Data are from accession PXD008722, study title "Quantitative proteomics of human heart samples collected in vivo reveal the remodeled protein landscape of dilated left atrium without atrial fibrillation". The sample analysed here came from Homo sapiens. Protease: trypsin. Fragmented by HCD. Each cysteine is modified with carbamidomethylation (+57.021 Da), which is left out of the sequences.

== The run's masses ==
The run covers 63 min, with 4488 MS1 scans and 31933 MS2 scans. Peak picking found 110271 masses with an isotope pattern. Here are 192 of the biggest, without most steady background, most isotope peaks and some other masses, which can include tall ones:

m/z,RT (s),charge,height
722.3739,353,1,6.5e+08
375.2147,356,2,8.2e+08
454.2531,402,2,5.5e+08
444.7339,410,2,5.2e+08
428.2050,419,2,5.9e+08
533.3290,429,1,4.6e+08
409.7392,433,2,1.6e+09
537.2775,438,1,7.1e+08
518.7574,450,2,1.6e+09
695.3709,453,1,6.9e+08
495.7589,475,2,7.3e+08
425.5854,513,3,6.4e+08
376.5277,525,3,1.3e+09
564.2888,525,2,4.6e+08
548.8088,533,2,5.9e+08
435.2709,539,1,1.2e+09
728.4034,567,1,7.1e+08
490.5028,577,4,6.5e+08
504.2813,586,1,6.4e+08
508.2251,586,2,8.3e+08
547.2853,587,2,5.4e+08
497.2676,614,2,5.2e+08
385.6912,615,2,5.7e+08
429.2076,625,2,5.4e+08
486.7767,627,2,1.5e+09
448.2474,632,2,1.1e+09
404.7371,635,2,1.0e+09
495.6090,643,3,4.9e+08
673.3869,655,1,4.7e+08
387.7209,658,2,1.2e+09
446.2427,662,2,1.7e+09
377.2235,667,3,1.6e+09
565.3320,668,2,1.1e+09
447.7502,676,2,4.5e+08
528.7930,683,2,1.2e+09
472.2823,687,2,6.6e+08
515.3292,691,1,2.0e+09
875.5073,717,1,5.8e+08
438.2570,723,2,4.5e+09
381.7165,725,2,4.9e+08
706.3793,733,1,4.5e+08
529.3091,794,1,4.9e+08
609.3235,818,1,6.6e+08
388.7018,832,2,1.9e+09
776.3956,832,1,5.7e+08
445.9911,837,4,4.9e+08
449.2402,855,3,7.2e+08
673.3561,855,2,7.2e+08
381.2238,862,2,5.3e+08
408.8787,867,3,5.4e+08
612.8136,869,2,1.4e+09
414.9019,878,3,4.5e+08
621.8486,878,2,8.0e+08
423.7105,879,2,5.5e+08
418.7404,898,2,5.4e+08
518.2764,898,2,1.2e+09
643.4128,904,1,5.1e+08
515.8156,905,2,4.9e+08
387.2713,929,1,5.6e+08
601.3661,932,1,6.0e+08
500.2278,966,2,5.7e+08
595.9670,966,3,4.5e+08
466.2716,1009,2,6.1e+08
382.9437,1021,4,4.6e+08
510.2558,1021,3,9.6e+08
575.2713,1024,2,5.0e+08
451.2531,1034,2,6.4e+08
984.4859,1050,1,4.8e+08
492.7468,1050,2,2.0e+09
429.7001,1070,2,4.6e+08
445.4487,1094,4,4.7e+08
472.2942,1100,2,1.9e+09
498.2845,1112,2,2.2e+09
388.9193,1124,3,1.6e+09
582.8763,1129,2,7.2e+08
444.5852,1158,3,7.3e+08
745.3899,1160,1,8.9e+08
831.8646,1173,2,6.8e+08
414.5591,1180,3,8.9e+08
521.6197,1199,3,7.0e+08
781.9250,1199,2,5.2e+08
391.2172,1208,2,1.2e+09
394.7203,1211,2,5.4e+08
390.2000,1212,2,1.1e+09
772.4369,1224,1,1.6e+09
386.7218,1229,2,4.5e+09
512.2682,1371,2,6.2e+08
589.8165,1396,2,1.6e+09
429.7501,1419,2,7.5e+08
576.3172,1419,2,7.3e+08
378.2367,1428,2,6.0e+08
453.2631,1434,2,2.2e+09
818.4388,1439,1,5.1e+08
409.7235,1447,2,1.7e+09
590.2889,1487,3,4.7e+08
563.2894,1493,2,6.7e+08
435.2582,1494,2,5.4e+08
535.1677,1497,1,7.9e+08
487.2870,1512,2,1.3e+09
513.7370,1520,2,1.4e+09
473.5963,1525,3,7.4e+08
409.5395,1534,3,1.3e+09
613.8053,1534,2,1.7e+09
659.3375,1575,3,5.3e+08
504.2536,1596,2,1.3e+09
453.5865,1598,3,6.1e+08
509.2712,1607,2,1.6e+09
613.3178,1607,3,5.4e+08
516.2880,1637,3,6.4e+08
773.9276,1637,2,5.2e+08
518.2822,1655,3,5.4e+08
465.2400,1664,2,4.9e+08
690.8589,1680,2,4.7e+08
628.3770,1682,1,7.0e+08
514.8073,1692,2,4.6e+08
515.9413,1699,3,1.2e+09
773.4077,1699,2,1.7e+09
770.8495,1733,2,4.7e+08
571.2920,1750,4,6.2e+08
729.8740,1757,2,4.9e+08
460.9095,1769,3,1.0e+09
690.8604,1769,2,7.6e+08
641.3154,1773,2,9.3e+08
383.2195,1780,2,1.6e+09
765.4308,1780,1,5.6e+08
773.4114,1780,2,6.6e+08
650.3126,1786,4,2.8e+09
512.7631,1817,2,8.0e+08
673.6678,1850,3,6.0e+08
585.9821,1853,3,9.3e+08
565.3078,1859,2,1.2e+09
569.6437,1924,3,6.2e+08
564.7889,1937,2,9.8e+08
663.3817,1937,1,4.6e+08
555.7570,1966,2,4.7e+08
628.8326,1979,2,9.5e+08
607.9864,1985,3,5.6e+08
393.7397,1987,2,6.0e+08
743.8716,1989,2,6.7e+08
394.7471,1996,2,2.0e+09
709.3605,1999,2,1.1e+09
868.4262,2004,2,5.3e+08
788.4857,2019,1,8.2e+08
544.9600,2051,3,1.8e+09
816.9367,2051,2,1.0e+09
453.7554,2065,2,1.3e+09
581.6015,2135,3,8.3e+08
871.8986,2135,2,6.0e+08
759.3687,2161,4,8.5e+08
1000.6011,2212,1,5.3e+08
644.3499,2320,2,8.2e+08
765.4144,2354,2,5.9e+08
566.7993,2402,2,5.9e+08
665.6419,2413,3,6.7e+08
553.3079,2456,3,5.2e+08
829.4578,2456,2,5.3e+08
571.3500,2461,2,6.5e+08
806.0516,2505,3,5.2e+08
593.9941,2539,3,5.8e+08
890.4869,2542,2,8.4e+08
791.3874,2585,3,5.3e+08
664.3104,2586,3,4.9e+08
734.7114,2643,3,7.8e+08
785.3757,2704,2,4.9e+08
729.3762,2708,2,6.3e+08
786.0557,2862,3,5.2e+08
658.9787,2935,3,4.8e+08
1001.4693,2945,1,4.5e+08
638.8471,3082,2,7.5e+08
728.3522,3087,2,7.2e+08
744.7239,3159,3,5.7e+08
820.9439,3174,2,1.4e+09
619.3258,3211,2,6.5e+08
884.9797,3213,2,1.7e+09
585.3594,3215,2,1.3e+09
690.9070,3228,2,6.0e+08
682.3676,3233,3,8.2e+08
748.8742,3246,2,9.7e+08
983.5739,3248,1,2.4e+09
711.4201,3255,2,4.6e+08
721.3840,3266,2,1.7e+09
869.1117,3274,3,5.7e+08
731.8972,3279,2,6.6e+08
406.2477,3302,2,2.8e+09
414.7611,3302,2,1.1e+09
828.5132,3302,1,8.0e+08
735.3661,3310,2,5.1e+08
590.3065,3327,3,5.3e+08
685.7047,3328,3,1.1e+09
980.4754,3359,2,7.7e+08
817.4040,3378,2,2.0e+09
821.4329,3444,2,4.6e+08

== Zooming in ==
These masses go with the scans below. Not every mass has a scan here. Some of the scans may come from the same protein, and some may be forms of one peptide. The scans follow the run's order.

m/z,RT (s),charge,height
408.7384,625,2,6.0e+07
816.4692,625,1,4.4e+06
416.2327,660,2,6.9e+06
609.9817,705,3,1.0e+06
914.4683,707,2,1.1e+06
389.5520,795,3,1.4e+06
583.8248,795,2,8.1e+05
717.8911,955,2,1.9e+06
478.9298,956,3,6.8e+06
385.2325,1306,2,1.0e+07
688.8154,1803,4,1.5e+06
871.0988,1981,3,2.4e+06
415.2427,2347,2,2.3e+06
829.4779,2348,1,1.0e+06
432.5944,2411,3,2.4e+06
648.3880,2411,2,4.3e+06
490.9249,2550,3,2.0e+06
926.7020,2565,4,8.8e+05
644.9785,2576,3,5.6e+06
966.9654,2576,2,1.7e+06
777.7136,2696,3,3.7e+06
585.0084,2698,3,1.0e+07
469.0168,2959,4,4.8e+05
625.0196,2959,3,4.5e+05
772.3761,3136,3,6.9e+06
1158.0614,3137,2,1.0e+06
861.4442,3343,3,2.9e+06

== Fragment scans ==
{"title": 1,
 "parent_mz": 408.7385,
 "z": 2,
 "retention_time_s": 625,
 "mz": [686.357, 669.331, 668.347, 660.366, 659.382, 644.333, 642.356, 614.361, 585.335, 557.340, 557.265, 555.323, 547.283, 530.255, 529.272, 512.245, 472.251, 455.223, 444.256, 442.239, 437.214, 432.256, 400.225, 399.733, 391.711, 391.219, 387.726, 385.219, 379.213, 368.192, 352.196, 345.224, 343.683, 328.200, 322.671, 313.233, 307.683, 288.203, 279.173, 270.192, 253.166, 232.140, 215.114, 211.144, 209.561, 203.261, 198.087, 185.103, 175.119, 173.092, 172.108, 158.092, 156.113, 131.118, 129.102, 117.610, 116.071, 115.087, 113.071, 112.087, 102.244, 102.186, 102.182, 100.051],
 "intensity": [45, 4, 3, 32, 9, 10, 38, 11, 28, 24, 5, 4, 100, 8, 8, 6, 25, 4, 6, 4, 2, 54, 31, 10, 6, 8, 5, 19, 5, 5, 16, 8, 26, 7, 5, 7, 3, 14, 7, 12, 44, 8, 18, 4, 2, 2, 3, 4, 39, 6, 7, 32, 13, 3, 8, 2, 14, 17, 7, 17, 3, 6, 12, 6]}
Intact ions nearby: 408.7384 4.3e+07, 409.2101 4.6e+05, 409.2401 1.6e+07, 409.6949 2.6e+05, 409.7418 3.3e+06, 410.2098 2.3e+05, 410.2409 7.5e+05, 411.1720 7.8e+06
What each peak is:
ion	m/z
y1 +R	175.119
y2 +G	232.140
y3 +L	345.224
y4 +S	432.256
y5 +D	547.283
y6^2+ +R	352.196
b2 +LR	270.192
b3 +D	385.219
b4 +S	472.251
b5 +L	585.335
b6 +G	642.356
y1-NH3	158.092
y2-NH3	215.114
y3-NH3	328.200
y5-H2O	529.272
y5-NH3	530.255
y6-NH3	686.357
y6-NH3^2+	343.683
b2-NH3	253.166
b3-NH3	368.192
b4-NH3	455.223
a4	444.256
a5	557.340
a6	614.361
precursor-H2O^2+	399.733
precursor-NH3^2+	400.225
imm(R-NH3)	112.087
Candidate: LRDSLGR, 99%

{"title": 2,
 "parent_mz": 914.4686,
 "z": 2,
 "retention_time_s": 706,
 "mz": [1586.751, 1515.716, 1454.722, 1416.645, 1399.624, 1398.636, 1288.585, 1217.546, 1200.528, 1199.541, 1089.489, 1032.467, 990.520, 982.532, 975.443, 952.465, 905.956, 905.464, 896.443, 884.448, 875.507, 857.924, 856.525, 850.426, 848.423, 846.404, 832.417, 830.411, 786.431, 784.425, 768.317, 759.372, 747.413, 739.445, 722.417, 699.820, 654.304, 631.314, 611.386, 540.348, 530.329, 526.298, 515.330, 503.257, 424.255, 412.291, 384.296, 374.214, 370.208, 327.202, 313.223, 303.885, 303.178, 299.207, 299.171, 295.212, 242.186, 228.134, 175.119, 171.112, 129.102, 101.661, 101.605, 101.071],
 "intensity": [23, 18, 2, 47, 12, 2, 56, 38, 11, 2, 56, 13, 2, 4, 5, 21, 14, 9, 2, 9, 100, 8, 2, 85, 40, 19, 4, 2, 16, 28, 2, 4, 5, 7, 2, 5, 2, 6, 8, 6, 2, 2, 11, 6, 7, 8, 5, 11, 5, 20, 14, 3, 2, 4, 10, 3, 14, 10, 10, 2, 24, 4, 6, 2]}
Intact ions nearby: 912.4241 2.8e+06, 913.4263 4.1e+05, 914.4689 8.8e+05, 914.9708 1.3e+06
What each peak is:
ion	m/z
y1 +R	175.119
y2 +Q	303.178
y3 +A	374.214
y4 +E	503.257
y5 +Q	631.314
y6 +Q	759.372
y7 +S	846.404
y8 +E	975.443
y9 +G	1032.467
y10 +G	1089.489
y11 +Q	1217.546
y12 +A	1288.585
y13 +Q	1416.645
y14 +V	1515.716
y15 +A	1586.751
y16^2+ +K	857.924
b2 +LK	242.186
b3 +A	313.223
b4 +V	412.291
b5 +Q	540.348
b6 +A	611.386
b7 +Q	739.445
b10 +GGE	982.532
b14	1454.722
y11-H2O	1199.541
y11-NH3	1200.528
y13-H2O	1398.636
y13-NH3	1399.624
y13-H2O^2+	699.820
b3-H2O	295.212
b7-NH3	722.417
a4	384.296
precursor-H2O^2+	905.464
precursor-NH3^2+	905.956
internal AV	171.112
internal VQ	228.134
internal AVQ	299.171
internal KAV	299.207
internal AVQA	370.208
imm(Q)	101.071
Candidate: LKAVQAQGGESQQEAQR, 99%

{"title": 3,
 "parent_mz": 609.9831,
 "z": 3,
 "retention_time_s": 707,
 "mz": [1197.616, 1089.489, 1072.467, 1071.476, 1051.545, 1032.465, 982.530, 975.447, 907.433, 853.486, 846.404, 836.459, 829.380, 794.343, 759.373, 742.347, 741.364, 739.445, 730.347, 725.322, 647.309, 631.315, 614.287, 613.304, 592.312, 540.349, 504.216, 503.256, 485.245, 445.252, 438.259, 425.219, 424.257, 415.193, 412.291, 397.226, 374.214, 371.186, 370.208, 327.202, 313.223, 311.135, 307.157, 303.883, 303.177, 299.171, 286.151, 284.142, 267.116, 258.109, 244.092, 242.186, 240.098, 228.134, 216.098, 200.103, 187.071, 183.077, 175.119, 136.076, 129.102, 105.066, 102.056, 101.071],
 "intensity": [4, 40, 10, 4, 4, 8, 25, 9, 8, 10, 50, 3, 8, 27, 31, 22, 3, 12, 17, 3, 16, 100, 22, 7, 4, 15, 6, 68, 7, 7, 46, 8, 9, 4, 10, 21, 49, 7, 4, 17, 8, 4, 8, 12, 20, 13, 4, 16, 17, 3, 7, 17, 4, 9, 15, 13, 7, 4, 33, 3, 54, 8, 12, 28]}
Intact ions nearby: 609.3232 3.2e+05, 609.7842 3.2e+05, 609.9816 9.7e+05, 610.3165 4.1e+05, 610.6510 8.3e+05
The same neutral mass as scan 2, in a different charge state and at about the same time. Recurring here: scan 2's y3, y4, y5, y6, y7, y8, y9 and y10.
What each peak is:
ion	m/z
y1 +R	175.119
y2 +Q	303.177
y3 +A	374.214
y4 +E	503.256
y5 +Q	631.315
y6 +Q	759.373
y7 +S	846.404
y8 +E	975.447
y9 +G	1032.465
y10 +G	1089.489
b2 +LK	242.186
b3 +A	313.223
b4 +V	412.291
b5 +Q	540.349
b7 +AQ	739.445
b9 +GG	853.486
b10 +E	982.530
b12 +SQ	1197.616
y2-NH3	286.151
y4-H2O	485.245
y5-H2O	613.304
y5-NH3	614.287
y5-H2O^2+	307.157
y6-H2O	741.364
y6-NH3	742.347
y6-H2O^2+	371.186
y7-NH3	829.380
y7-NH3^2+	415.193
y10-H2O	1071.476
y10-NH3	1072.467
b9-NH3	836.459
b11-H2O	1051.545
internal GE	187.071
internal QA	200.103
internal SQ	216.098
internal VQ	228.134
internal QE-H2O	240.098
internal GGE	244.092
internal QE	258.109
internal AVQ	299.171
internal AVQA	370.208
imm(Q)	101.071
imm(E)	102.056
Candidate: LKAVQAQGGESQQEAQR, 95%

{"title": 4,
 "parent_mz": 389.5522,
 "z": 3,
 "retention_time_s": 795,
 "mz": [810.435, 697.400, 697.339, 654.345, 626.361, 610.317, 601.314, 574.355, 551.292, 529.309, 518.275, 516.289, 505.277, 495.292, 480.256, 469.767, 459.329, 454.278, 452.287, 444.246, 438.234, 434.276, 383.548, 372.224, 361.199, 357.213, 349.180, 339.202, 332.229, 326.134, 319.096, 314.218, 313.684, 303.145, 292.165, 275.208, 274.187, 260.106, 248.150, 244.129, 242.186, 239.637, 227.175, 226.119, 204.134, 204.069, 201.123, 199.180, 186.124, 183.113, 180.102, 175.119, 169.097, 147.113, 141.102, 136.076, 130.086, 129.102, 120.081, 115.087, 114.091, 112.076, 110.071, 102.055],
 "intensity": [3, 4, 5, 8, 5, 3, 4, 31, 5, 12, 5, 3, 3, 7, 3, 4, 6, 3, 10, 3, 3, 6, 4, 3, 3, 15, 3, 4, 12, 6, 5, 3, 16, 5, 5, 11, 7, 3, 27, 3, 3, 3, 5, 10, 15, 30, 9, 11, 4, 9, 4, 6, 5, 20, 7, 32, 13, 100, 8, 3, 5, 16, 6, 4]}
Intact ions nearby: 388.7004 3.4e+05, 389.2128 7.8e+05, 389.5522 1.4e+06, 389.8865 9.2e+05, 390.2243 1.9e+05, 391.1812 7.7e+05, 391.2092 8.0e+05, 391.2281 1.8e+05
What each peak is:
ion	m/z
y1 +K	147.113
y2 +G	204.134
y3 +K	332.229
y4 +Y	495.292
y4^2+	248.150
y5 +D	610.317
y6^2+ +S	349.180
y7 +L	810.435
y8^2+ +K	469.767
b3 +EVK	357.213
y1-H2O	129.102
y1-NH3	130.086
y2-H2O	186.124
y3-H2O	314.218
y4-NH3^2+	239.637
b3-H2O	339.202
b4-H2O	452.287
b6-H2O	654.345
a1	102.055
a2	201.123
precursor-H2O^3+	383.548
internal KLSD	444.246
imm(Y)	136.076
Candidate: EVKLSDYKGK, 99%

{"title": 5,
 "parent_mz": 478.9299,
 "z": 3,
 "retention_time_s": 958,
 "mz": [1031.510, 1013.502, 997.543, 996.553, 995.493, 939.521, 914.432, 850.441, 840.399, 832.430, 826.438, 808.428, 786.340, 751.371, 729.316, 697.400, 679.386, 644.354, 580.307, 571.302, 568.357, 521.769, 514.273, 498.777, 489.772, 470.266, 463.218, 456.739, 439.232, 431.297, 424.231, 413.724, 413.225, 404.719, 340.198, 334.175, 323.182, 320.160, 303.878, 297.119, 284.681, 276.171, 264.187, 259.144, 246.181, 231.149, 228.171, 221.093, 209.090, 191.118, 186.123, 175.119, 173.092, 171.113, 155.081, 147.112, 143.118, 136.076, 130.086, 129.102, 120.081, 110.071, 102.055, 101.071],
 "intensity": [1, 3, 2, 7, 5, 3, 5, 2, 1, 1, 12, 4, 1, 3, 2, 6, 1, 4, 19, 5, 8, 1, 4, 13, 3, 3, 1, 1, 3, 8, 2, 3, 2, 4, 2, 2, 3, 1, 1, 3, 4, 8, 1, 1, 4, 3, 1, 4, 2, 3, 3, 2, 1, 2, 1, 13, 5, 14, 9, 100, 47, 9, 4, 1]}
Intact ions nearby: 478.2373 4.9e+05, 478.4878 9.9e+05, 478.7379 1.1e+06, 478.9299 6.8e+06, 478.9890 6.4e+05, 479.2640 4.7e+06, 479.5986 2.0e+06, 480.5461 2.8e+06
What each peak is:
ion	m/z
y1 +K	147.112
y2 +V	246.181
y4 +GK	431.297
y5 +H	568.357
y5^2+	284.681
y6 +E	697.400
y7 +E	826.438
y7^2+	413.724
y8 +I	939.521
y8^2+	470.266
y9 +G	996.553
y9^2+	498.777
y10^2+ +Y	580.307
y11^2+ +K	644.354
b2 +FK	276.171
b3 +Y	439.232
y1-H2O	129.102
y1-NH3	130.086
y2-H2O	228.171
y6-H2O	679.386
y6-H2O^2+	340.198
y7-H2O	808.428
y7-H2O^2+	404.719
y9-H2O^2+	489.772
y10-H2O^2+	571.302
b2-NH3	259.144
internal GI-CO	143.118
internal GI	171.113
internal GK	186.123
internal YG	221.093
internal HGK	323.182
internal YGI	334.175
internal YGIE	463.218
imm(E)	102.055
imm(H)	110.071
imm(F)	120.081
imm(Y)	136.076
Candidate: FKYGIEEHGKVK, 99%

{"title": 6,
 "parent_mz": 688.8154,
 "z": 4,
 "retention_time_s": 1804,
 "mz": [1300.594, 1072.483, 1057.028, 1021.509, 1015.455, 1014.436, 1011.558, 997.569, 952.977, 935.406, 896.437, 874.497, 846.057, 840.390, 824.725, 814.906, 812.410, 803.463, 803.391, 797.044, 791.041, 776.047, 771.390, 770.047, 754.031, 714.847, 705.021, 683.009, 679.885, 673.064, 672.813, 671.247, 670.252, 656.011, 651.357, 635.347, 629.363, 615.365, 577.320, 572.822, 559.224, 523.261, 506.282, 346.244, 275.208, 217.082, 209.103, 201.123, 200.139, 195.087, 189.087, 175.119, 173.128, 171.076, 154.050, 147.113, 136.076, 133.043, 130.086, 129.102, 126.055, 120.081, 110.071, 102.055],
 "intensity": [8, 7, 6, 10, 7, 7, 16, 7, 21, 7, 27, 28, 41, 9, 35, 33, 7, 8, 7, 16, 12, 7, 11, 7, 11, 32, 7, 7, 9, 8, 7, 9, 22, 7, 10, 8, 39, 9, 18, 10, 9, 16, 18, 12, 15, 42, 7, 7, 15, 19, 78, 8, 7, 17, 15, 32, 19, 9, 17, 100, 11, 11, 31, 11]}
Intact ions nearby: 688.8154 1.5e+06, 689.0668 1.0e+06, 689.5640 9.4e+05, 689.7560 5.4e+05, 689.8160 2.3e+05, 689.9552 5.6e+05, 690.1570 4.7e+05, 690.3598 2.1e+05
What each peak is:
ion	m/z
y1 +K	147.113
y2 +K	275.208
y3 +A	346.244
y7	803.463
y8 +A	874.497
y9 +H	1011.558
y9^2+	506.282
y11^2+ +AA	577.320
y13^2+ +CD	714.847
y14^2+ +L	771.390
y15^2+ +S	814.906
y16^2+ +Y	896.437
y17^2+ +L	952.977
y18^2+ +H	1021.509
y19^2+ +A	1057.028
y19^3+	705.021
y20^3+ +M(ox)	754.031
y21^3+ +E	797.044
y22^3+ +M(ox)	846.057
b2 +SE	217.082
y1-H2O	129.102
y1-NH3	130.086
a2	189.087
precursor-CH4SO^4+	672.813
internal SL-CO	173.128
internal AK	200.139
internal SL	201.123
internal AH	209.103
imm(E)	102.055
imm(H)	110.071
imm(C(cam))	133.043
imm(Y)	136.076
precursor-CH4SO^4+ 13C	673.064
Candidate: SEM(ox)EM(ox)AHLYSLCDAAHAQTEVAKK, 99%

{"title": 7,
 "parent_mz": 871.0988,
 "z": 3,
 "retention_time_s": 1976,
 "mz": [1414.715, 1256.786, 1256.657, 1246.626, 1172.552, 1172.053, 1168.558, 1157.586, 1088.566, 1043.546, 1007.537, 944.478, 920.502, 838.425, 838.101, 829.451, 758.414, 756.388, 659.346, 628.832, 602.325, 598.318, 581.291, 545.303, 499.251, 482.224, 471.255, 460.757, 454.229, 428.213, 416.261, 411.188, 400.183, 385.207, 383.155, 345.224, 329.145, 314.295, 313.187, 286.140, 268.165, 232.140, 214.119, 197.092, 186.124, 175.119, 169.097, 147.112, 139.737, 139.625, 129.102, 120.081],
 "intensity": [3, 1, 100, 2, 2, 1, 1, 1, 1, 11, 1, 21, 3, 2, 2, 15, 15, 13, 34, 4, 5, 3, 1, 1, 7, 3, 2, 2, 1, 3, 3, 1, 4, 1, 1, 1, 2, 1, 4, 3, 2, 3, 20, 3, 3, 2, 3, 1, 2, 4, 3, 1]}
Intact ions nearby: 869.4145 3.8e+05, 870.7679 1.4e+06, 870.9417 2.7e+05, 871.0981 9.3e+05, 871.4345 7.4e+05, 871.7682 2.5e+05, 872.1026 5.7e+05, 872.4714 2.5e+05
What each peak is:
ion	m/z
y1 +R	175.119
y8	920.502
y8^2+	460.757
y9 +S	1007.537
y21^2+	1172.053
b2 +AP	169.097
b3 +V	268.165
imm(F)	120.081
y21^2+ 13C	1172.552
Candidate: APVPSTCSSTFPEELSPPSHQAKR at M+1, 60%

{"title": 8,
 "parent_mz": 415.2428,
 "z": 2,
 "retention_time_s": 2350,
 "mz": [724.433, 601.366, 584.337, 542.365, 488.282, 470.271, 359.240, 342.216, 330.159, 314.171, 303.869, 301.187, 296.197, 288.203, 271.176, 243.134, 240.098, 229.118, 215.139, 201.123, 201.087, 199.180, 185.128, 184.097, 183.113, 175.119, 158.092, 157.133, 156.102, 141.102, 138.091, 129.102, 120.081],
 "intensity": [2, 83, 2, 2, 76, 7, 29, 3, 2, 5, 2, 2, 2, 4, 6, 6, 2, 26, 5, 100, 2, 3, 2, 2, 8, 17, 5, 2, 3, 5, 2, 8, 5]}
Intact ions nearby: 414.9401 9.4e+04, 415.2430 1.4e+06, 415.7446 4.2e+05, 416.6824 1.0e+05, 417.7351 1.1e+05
What each peak is:
ion	m/z
y1 +R	175.119
y2 +I	288.203
y3 +A	359.240
y4 +E	488.282
y5 +I	601.366
y5^2+	301.187
b2 +DL	229.118
y1-NH3	158.092
y2-NH3	271.176
y3-NH3	342.216
y4-H2O	470.271
y5-NH3	584.337
a2	201.123
internal AI-CO	157.133
internal AI	185.128
internal EA	201.087
internal IE-CO	215.139
internal IE	243.134
internal IEA	314.171
Candidate: DLIEAIR, 90% / DLLEALR, 10%

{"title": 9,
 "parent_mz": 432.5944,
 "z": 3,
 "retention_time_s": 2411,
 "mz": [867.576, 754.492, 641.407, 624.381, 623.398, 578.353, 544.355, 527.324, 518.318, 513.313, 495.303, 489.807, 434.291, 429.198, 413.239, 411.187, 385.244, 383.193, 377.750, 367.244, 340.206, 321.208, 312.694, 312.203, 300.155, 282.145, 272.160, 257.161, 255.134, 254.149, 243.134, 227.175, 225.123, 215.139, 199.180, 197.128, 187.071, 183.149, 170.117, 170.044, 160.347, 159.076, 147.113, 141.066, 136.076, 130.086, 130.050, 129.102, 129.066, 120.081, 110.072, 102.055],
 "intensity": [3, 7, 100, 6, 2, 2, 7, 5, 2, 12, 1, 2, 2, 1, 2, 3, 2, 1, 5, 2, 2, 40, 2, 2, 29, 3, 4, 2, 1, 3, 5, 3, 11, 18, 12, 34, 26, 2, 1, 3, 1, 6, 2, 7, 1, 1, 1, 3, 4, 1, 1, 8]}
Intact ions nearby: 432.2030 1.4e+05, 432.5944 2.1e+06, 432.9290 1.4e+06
What each peak is:
ion	m/z
y1 +K	147.113
y4 +LRQ	544.355
y5 +P	641.407
y5^2+	321.208
y6 +I	754.492
y6^2+	377.750
y7 +L	867.576
y7^2+	434.291
y9^2+ +GE	527.324
b2 +EL	243.134
b3 +G	300.155
b4 +E	429.198
y1-H2O	129.102
y1-NH3	130.086
y2-H2O	257.161
y5-NH3	624.381
y5-NH3^2+	312.694
y8-H2O^2+	489.807
y9-H2O^2+	518.318
b2-H2O	225.123
b3-H2O	282.145
b4-H2O	411.187
a1	102.055
a2	215.139
a3	272.160
internal GE-CO	159.076
internal GE	187.071
internal LI-CO	199.180
internal LI	227.175
internal PLR	367.244
internal LGEL	413.239
internal PLRQ	495.303
Candidate: ELGELIPLRQK, 99%

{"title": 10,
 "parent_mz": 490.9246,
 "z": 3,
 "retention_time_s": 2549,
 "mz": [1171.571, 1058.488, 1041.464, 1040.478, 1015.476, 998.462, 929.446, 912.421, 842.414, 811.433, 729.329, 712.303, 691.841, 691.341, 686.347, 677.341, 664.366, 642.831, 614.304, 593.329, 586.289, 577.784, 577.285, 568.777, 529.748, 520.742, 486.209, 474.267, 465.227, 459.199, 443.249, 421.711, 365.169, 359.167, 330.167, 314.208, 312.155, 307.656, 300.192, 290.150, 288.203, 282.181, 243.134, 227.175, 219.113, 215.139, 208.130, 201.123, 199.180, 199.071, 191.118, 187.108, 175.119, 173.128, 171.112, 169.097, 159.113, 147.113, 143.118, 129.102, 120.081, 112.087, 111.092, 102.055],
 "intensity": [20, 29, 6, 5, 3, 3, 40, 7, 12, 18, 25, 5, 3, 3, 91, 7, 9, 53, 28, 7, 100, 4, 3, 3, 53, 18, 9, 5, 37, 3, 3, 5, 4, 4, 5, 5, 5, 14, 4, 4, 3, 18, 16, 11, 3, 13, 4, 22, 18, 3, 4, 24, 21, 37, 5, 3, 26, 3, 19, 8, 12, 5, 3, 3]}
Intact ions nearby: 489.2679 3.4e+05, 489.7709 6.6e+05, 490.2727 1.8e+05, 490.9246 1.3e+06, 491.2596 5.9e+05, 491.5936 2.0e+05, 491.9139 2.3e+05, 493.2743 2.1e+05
What each peak is: -
Candidate: none found

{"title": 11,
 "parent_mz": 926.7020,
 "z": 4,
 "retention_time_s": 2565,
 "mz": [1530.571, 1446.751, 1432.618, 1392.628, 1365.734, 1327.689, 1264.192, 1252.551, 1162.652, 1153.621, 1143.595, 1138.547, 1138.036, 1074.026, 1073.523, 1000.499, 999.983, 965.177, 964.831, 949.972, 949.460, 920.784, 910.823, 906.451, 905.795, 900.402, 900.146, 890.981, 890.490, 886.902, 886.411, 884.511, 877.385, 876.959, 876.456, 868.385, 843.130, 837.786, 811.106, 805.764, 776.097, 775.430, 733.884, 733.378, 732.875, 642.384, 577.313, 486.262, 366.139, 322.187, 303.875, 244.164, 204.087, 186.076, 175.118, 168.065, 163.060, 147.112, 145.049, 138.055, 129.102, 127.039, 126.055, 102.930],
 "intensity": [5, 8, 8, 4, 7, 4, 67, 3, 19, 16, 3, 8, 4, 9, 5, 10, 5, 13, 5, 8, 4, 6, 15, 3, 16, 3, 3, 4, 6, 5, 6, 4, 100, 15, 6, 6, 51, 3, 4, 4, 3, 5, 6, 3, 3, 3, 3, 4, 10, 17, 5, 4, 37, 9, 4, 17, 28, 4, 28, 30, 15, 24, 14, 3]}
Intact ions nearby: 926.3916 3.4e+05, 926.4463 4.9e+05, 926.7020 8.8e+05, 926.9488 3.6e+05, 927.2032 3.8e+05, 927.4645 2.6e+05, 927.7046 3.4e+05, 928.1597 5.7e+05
What each peak is:
ion	m/z
y1 +R	175.118
y6	642.384
y8 +LE	884.511
y11 +PGD	1153.621
y11^2+	577.313
b16-H2O^2+	876.456
b16-NH3^2+	876.959
HexNAc fragment oxonium	138.055
HexNAc-2H2O oxonium	168.065
HexNAc-H2O oxonium	186.076
HexNAc oxonium	204.087
HexHexNAc oxonium	366.139
Y0^3+	775.430
Y1^3+	843.130
Y2^3+	910.823
Y3^3+	964.831
Y0^2+	1162.652
Y1^2+	1264.192
Y2^2+	1365.734
Y3^2+	1446.751
Candidate: IKTN(HexNAc2Hex6)ITLVCKPGDLESAPVLR at M+1, 90%

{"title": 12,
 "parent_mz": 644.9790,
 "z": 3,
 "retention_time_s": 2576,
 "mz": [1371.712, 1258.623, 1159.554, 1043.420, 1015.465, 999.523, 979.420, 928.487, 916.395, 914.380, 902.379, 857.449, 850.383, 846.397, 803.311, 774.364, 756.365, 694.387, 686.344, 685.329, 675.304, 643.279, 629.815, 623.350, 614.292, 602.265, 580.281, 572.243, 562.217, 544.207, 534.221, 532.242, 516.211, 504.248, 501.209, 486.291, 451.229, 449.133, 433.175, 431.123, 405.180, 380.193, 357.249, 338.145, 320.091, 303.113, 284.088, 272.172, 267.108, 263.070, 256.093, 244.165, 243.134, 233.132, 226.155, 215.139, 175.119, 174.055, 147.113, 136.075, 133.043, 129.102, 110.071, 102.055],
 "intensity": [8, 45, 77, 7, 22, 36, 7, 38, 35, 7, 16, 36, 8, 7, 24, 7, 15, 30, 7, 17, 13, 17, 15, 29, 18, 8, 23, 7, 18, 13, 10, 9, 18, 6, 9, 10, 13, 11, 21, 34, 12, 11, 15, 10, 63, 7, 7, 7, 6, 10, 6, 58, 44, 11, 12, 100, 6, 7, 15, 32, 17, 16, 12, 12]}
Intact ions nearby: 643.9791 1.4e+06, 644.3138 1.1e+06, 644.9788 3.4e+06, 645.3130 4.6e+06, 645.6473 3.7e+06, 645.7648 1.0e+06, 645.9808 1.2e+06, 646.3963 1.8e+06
What each peak is:
ion	m/z
y1 +K	147.113
y2 +P	244.165
y3 +L	357.249
y4 +E	486.291
y5 +H	623.350
y6 +A	694.387
y7 +Y	857.449
y8 +A	928.487
y9 +A	999.523
y10 +C	1159.554
y10^2+	580.281
y11 +V	1258.623
y11^2+	629.815
y12 +I	1371.712
b2 +IE	243.134
b5 +GDM(ox)	562.217
b6 +I	675.304
b7 +V	774.364
y1-H2O	129.102
y2-H2O	226.155
b5-H2O	544.207
b7-H2O	756.365
b8-H2O	916.395
a2	215.139
a5	534.221
internal DM(ox)	263.070
internal HE	267.108
internal CAA	303.113
internal GDM(ox)	320.091
internal AHE	338.145
internal HEL	380.193
internal GDM(ox)I	433.175
internal EGDM(ox)	449.133
internal AHEL	451.229
internal YAHE	501.209
imm(E)	102.055
imm(H)	110.071
imm(C(cam))	133.043
imm(Y)	136.075
Candidate: IEGDM(ox)IVCAAYAHELPK, 99%

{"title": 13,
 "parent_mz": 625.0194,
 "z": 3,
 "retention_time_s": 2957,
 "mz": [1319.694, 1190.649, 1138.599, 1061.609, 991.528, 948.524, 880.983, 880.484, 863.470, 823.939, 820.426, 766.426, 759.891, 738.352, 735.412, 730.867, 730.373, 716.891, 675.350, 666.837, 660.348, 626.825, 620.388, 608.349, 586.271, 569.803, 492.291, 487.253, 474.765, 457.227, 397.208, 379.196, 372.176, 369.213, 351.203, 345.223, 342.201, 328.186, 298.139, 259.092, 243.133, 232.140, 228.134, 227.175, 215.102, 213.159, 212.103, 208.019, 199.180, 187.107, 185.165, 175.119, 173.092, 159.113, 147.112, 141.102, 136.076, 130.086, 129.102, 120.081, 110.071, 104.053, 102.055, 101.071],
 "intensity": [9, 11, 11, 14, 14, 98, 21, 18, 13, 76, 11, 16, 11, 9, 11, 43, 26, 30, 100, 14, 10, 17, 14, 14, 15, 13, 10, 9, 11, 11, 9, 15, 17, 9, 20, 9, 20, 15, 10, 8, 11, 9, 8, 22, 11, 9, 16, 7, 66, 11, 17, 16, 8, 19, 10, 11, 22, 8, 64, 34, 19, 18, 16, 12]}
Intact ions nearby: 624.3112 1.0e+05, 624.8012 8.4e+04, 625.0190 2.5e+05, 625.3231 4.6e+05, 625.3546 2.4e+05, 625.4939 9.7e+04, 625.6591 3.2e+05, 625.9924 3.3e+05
What each peak is:
ion	m/z
y1 +K	147.112
y5	608.349
y8 +PKN(deam)	948.524
y8^2+	474.765
y9 +I	1061.609
y10 +E	1190.649
y11 +E	1319.694
y11^2+	660.348
y12^2+ +L	716.891
y13^2+ +V	766.426
y14^2+ +D	823.939
y15^2+ +L	880.484
b2 +IL	227.175
b3 +D	342.201
y1-H2O	129.102
y1-NH3	130.086
a2	199.180
internal LDV	328.186
internal LEE	372.176
internal DVLE	457.227
imm(E)	102.055
imm(Y)	136.076
y15^2+ 13C	880.983
Candidate: ILDVLEEIPKN(deam)AAYRK, 98%

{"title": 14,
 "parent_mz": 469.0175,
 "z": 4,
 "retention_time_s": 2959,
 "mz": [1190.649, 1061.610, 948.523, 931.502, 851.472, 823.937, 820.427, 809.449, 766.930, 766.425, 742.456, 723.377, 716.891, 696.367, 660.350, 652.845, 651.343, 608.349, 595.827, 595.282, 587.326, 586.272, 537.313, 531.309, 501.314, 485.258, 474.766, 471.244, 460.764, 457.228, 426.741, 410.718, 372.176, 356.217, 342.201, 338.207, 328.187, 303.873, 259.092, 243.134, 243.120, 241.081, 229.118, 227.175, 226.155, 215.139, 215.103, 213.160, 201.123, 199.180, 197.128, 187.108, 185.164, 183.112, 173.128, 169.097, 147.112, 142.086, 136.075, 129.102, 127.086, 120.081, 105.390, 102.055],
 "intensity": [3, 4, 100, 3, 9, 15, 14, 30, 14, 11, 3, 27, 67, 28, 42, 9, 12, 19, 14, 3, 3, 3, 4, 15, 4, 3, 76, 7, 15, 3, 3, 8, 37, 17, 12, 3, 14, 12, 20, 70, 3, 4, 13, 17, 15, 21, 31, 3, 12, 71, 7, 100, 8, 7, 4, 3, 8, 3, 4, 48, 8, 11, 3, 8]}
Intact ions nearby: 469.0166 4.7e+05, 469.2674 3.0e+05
The same neutral mass as scan 13, in a different charge state and at about the same time. The peaks in common include scan 13's y8, y8^2+, y9, y10, y11^2+, y12^2+, y13^2+ and y14^2+.
What each peak is:
ion	m/z
y1 +K	147.112
y4 +AYR	537.313
y5 +A	608.349
y6 +N(deam)	723.377
y7 +K	851.472
y8 +P	948.523
y8^2+	474.766
y9 +I	1061.610
y9^2+	531.309
y10 +E	1190.649
y10^2+	595.827
y11^2+ +E	660.350
y12^2+ +L	716.891
y13^2+ +V	766.425
y14^2+ +D	823.937
y15^3+ +L	587.326
b2 +IL	227.175
b3 +D	342.201
y1-H2O	129.102
y8-NH3	931.502
y11-H2O^2+	651.343
a2	199.180
internal VL-CO	185.164
internal DV-CO	187.108
internal LD-CO	201.123
internal VL	213.160
internal DV	215.103
internal LE-CO	215.139
internal PK	226.155
internal LD	229.118
internal EE-H2O	241.081
internal LE	243.134
internal EE	259.092
internal LDV	328.187
internal LEE	372.176
internal DVLE	457.228
internal VLEE	471.244
internal LEEI	485.258
imm(E)	102.055
imm(Y)	136.075
y13^2+ 13C	766.930
Candidate: ILDVLEEIPKN(deam)AAYRK, 99%

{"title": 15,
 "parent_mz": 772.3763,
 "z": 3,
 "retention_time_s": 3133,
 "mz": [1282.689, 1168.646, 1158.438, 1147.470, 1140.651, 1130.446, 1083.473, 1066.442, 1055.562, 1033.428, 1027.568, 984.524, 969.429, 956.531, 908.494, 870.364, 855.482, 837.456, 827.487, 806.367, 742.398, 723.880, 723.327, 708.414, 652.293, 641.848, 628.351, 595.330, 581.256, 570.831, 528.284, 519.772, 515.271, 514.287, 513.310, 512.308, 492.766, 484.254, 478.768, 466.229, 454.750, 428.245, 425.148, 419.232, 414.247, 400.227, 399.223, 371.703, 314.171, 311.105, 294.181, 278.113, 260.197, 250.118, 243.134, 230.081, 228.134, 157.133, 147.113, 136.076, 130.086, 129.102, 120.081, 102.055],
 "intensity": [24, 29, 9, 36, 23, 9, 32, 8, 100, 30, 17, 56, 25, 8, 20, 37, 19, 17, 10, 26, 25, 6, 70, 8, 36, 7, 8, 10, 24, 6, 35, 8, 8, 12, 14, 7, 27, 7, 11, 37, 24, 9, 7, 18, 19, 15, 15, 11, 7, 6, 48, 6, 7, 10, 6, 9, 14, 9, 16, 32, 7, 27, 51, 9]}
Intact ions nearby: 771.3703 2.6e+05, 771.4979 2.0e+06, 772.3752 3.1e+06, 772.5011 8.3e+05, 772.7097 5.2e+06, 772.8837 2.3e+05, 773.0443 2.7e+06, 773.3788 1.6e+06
What each peak is:
ion	m/z
y1 +K	147.113
y2 +F	294.181
y4 +GD	466.229
y5 +D	581.256
y6 +A	652.293
y7 +A	723.327
y8 +M(ox)	870.364
y9 +Y	1033.428
y10 +N	1147.470
b4	515.271
b5 +L	628.351
b6 +N	742.398
b6^2+	371.703
b7 +L	855.482
b7^2+	428.245
b8 +E	984.524
b8^2+	492.766
b9 +A	1055.562
b9^2+	528.284
b10 +I	1168.646
b11 +N	1282.689
b11^2+	641.848
y1-H2O	129.102
y1-NH3	130.086
y8-CH4SO	806.367
y9-CH4SO	969.429
y10-CH4SO	1083.473
y10-NH3	1130.446
b8-NH3^2+	484.254
b9-NH3^2+	519.772
a7	827.487
a8	956.531
a9	1027.568
a10	1140.651
internal LN	228.134
internal LE	243.134
internal NY-CO	250.118
internal NY	278.113
internal YM(ox)	311.105
internal LEA	314.171
internal NYM(ox)	425.148
internal PNRLN	595.330
internal PNRLNL	708.414
imm(E)	102.055
imm(F)	120.081
imm(Y)	136.076
Candidate: FPNRLNLEAINYM(ox)AADGDFK, 99%

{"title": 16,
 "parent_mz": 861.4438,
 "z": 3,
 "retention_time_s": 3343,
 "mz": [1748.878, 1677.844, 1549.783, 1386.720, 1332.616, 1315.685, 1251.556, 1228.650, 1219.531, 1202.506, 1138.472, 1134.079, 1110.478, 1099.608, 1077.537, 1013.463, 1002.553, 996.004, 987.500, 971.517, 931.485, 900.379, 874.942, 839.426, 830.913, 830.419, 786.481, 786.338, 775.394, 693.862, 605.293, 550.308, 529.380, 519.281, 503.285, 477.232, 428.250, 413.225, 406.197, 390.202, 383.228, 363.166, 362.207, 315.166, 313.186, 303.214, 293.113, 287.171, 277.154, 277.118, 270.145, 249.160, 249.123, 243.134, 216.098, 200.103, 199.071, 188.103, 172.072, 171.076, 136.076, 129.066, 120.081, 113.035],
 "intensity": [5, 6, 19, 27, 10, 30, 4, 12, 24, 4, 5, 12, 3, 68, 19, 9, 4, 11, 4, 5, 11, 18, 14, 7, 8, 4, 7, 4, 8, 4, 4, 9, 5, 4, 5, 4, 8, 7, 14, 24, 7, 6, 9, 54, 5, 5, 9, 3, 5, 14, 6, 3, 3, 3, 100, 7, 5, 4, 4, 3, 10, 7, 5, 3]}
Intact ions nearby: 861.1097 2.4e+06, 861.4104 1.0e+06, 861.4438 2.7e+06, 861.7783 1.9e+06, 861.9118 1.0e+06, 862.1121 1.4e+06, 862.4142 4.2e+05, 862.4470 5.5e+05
What each peak is: -
Candidate: unassigned

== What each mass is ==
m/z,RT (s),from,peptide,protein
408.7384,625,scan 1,LRDSLGR,ACAD9
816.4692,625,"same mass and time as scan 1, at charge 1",LRDSLGR,ACAD9
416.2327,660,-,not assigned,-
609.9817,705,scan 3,LKAVQAQGGESQQEAQR,NUMA1
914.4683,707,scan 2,LKAVQAQGGESQQEAQR,NUMA1
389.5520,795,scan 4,EVKLSDYKGK,PRDX2
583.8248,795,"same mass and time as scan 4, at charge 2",EVKLSDYKGK,PRDX2
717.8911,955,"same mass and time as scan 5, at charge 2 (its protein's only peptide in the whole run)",FKYGIEEHGKVK,GJA1 (rests on one peptide)
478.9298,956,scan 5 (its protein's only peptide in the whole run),FKYGIEEHGKVK,GJA1 (rests on one peptide)
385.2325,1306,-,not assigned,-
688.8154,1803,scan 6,SEM(ox)EM(ox)AHLYSLCDAAHAQTEVAKK,TOMM70
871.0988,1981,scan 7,APVPSTCSSTFPEELSPPSHQAKR at M+1 (uncertain),"NUMA1, if the peptide is right"
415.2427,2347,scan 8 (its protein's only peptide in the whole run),DLIEAIR,MIEN1 (or a close relative) (rests on one peptide)
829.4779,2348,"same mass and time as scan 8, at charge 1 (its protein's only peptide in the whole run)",DLIEAIR,MIEN1 (or a close relative) (rests on one peptide)
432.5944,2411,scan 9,ELGELIPLRQK,NUMA1
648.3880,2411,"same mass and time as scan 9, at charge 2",ELGELIPLRQK,NUMA1
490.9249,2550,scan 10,not assigned,-
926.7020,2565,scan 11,IKTN(HexNAc2Hex6)ITLVCKPGDLESAPVLR at M+1,IGF2R
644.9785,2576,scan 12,IEGDM(ox)IVCAAYAHELPK,RPL5
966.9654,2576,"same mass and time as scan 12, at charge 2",IEGDM(ox)IVCAAYAHELPK,RPL5
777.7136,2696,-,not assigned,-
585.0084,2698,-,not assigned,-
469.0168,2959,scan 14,ILDVLEEIPKN(deam)AAYRK,NDUFA5
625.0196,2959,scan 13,ILDVLEEIPKN(deam)AAYRK,NDUFA5
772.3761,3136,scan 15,FPNRLNLEAINYM(ox)AADGDFK,LGALS1
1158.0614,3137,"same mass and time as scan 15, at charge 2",FPNRLNLEAINYM(ox)AADGDFK,LGALS1
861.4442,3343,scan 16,not assigned,-

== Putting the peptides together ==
- Scans 2, 3 and 9: 2 peptides of Nuclear mitotic apparatus protein 1 (NUMA1, Q14980). These scans cover residues 1405-1415 and 1572-1588 of its 2115 residues. Scan 7 may belong here too.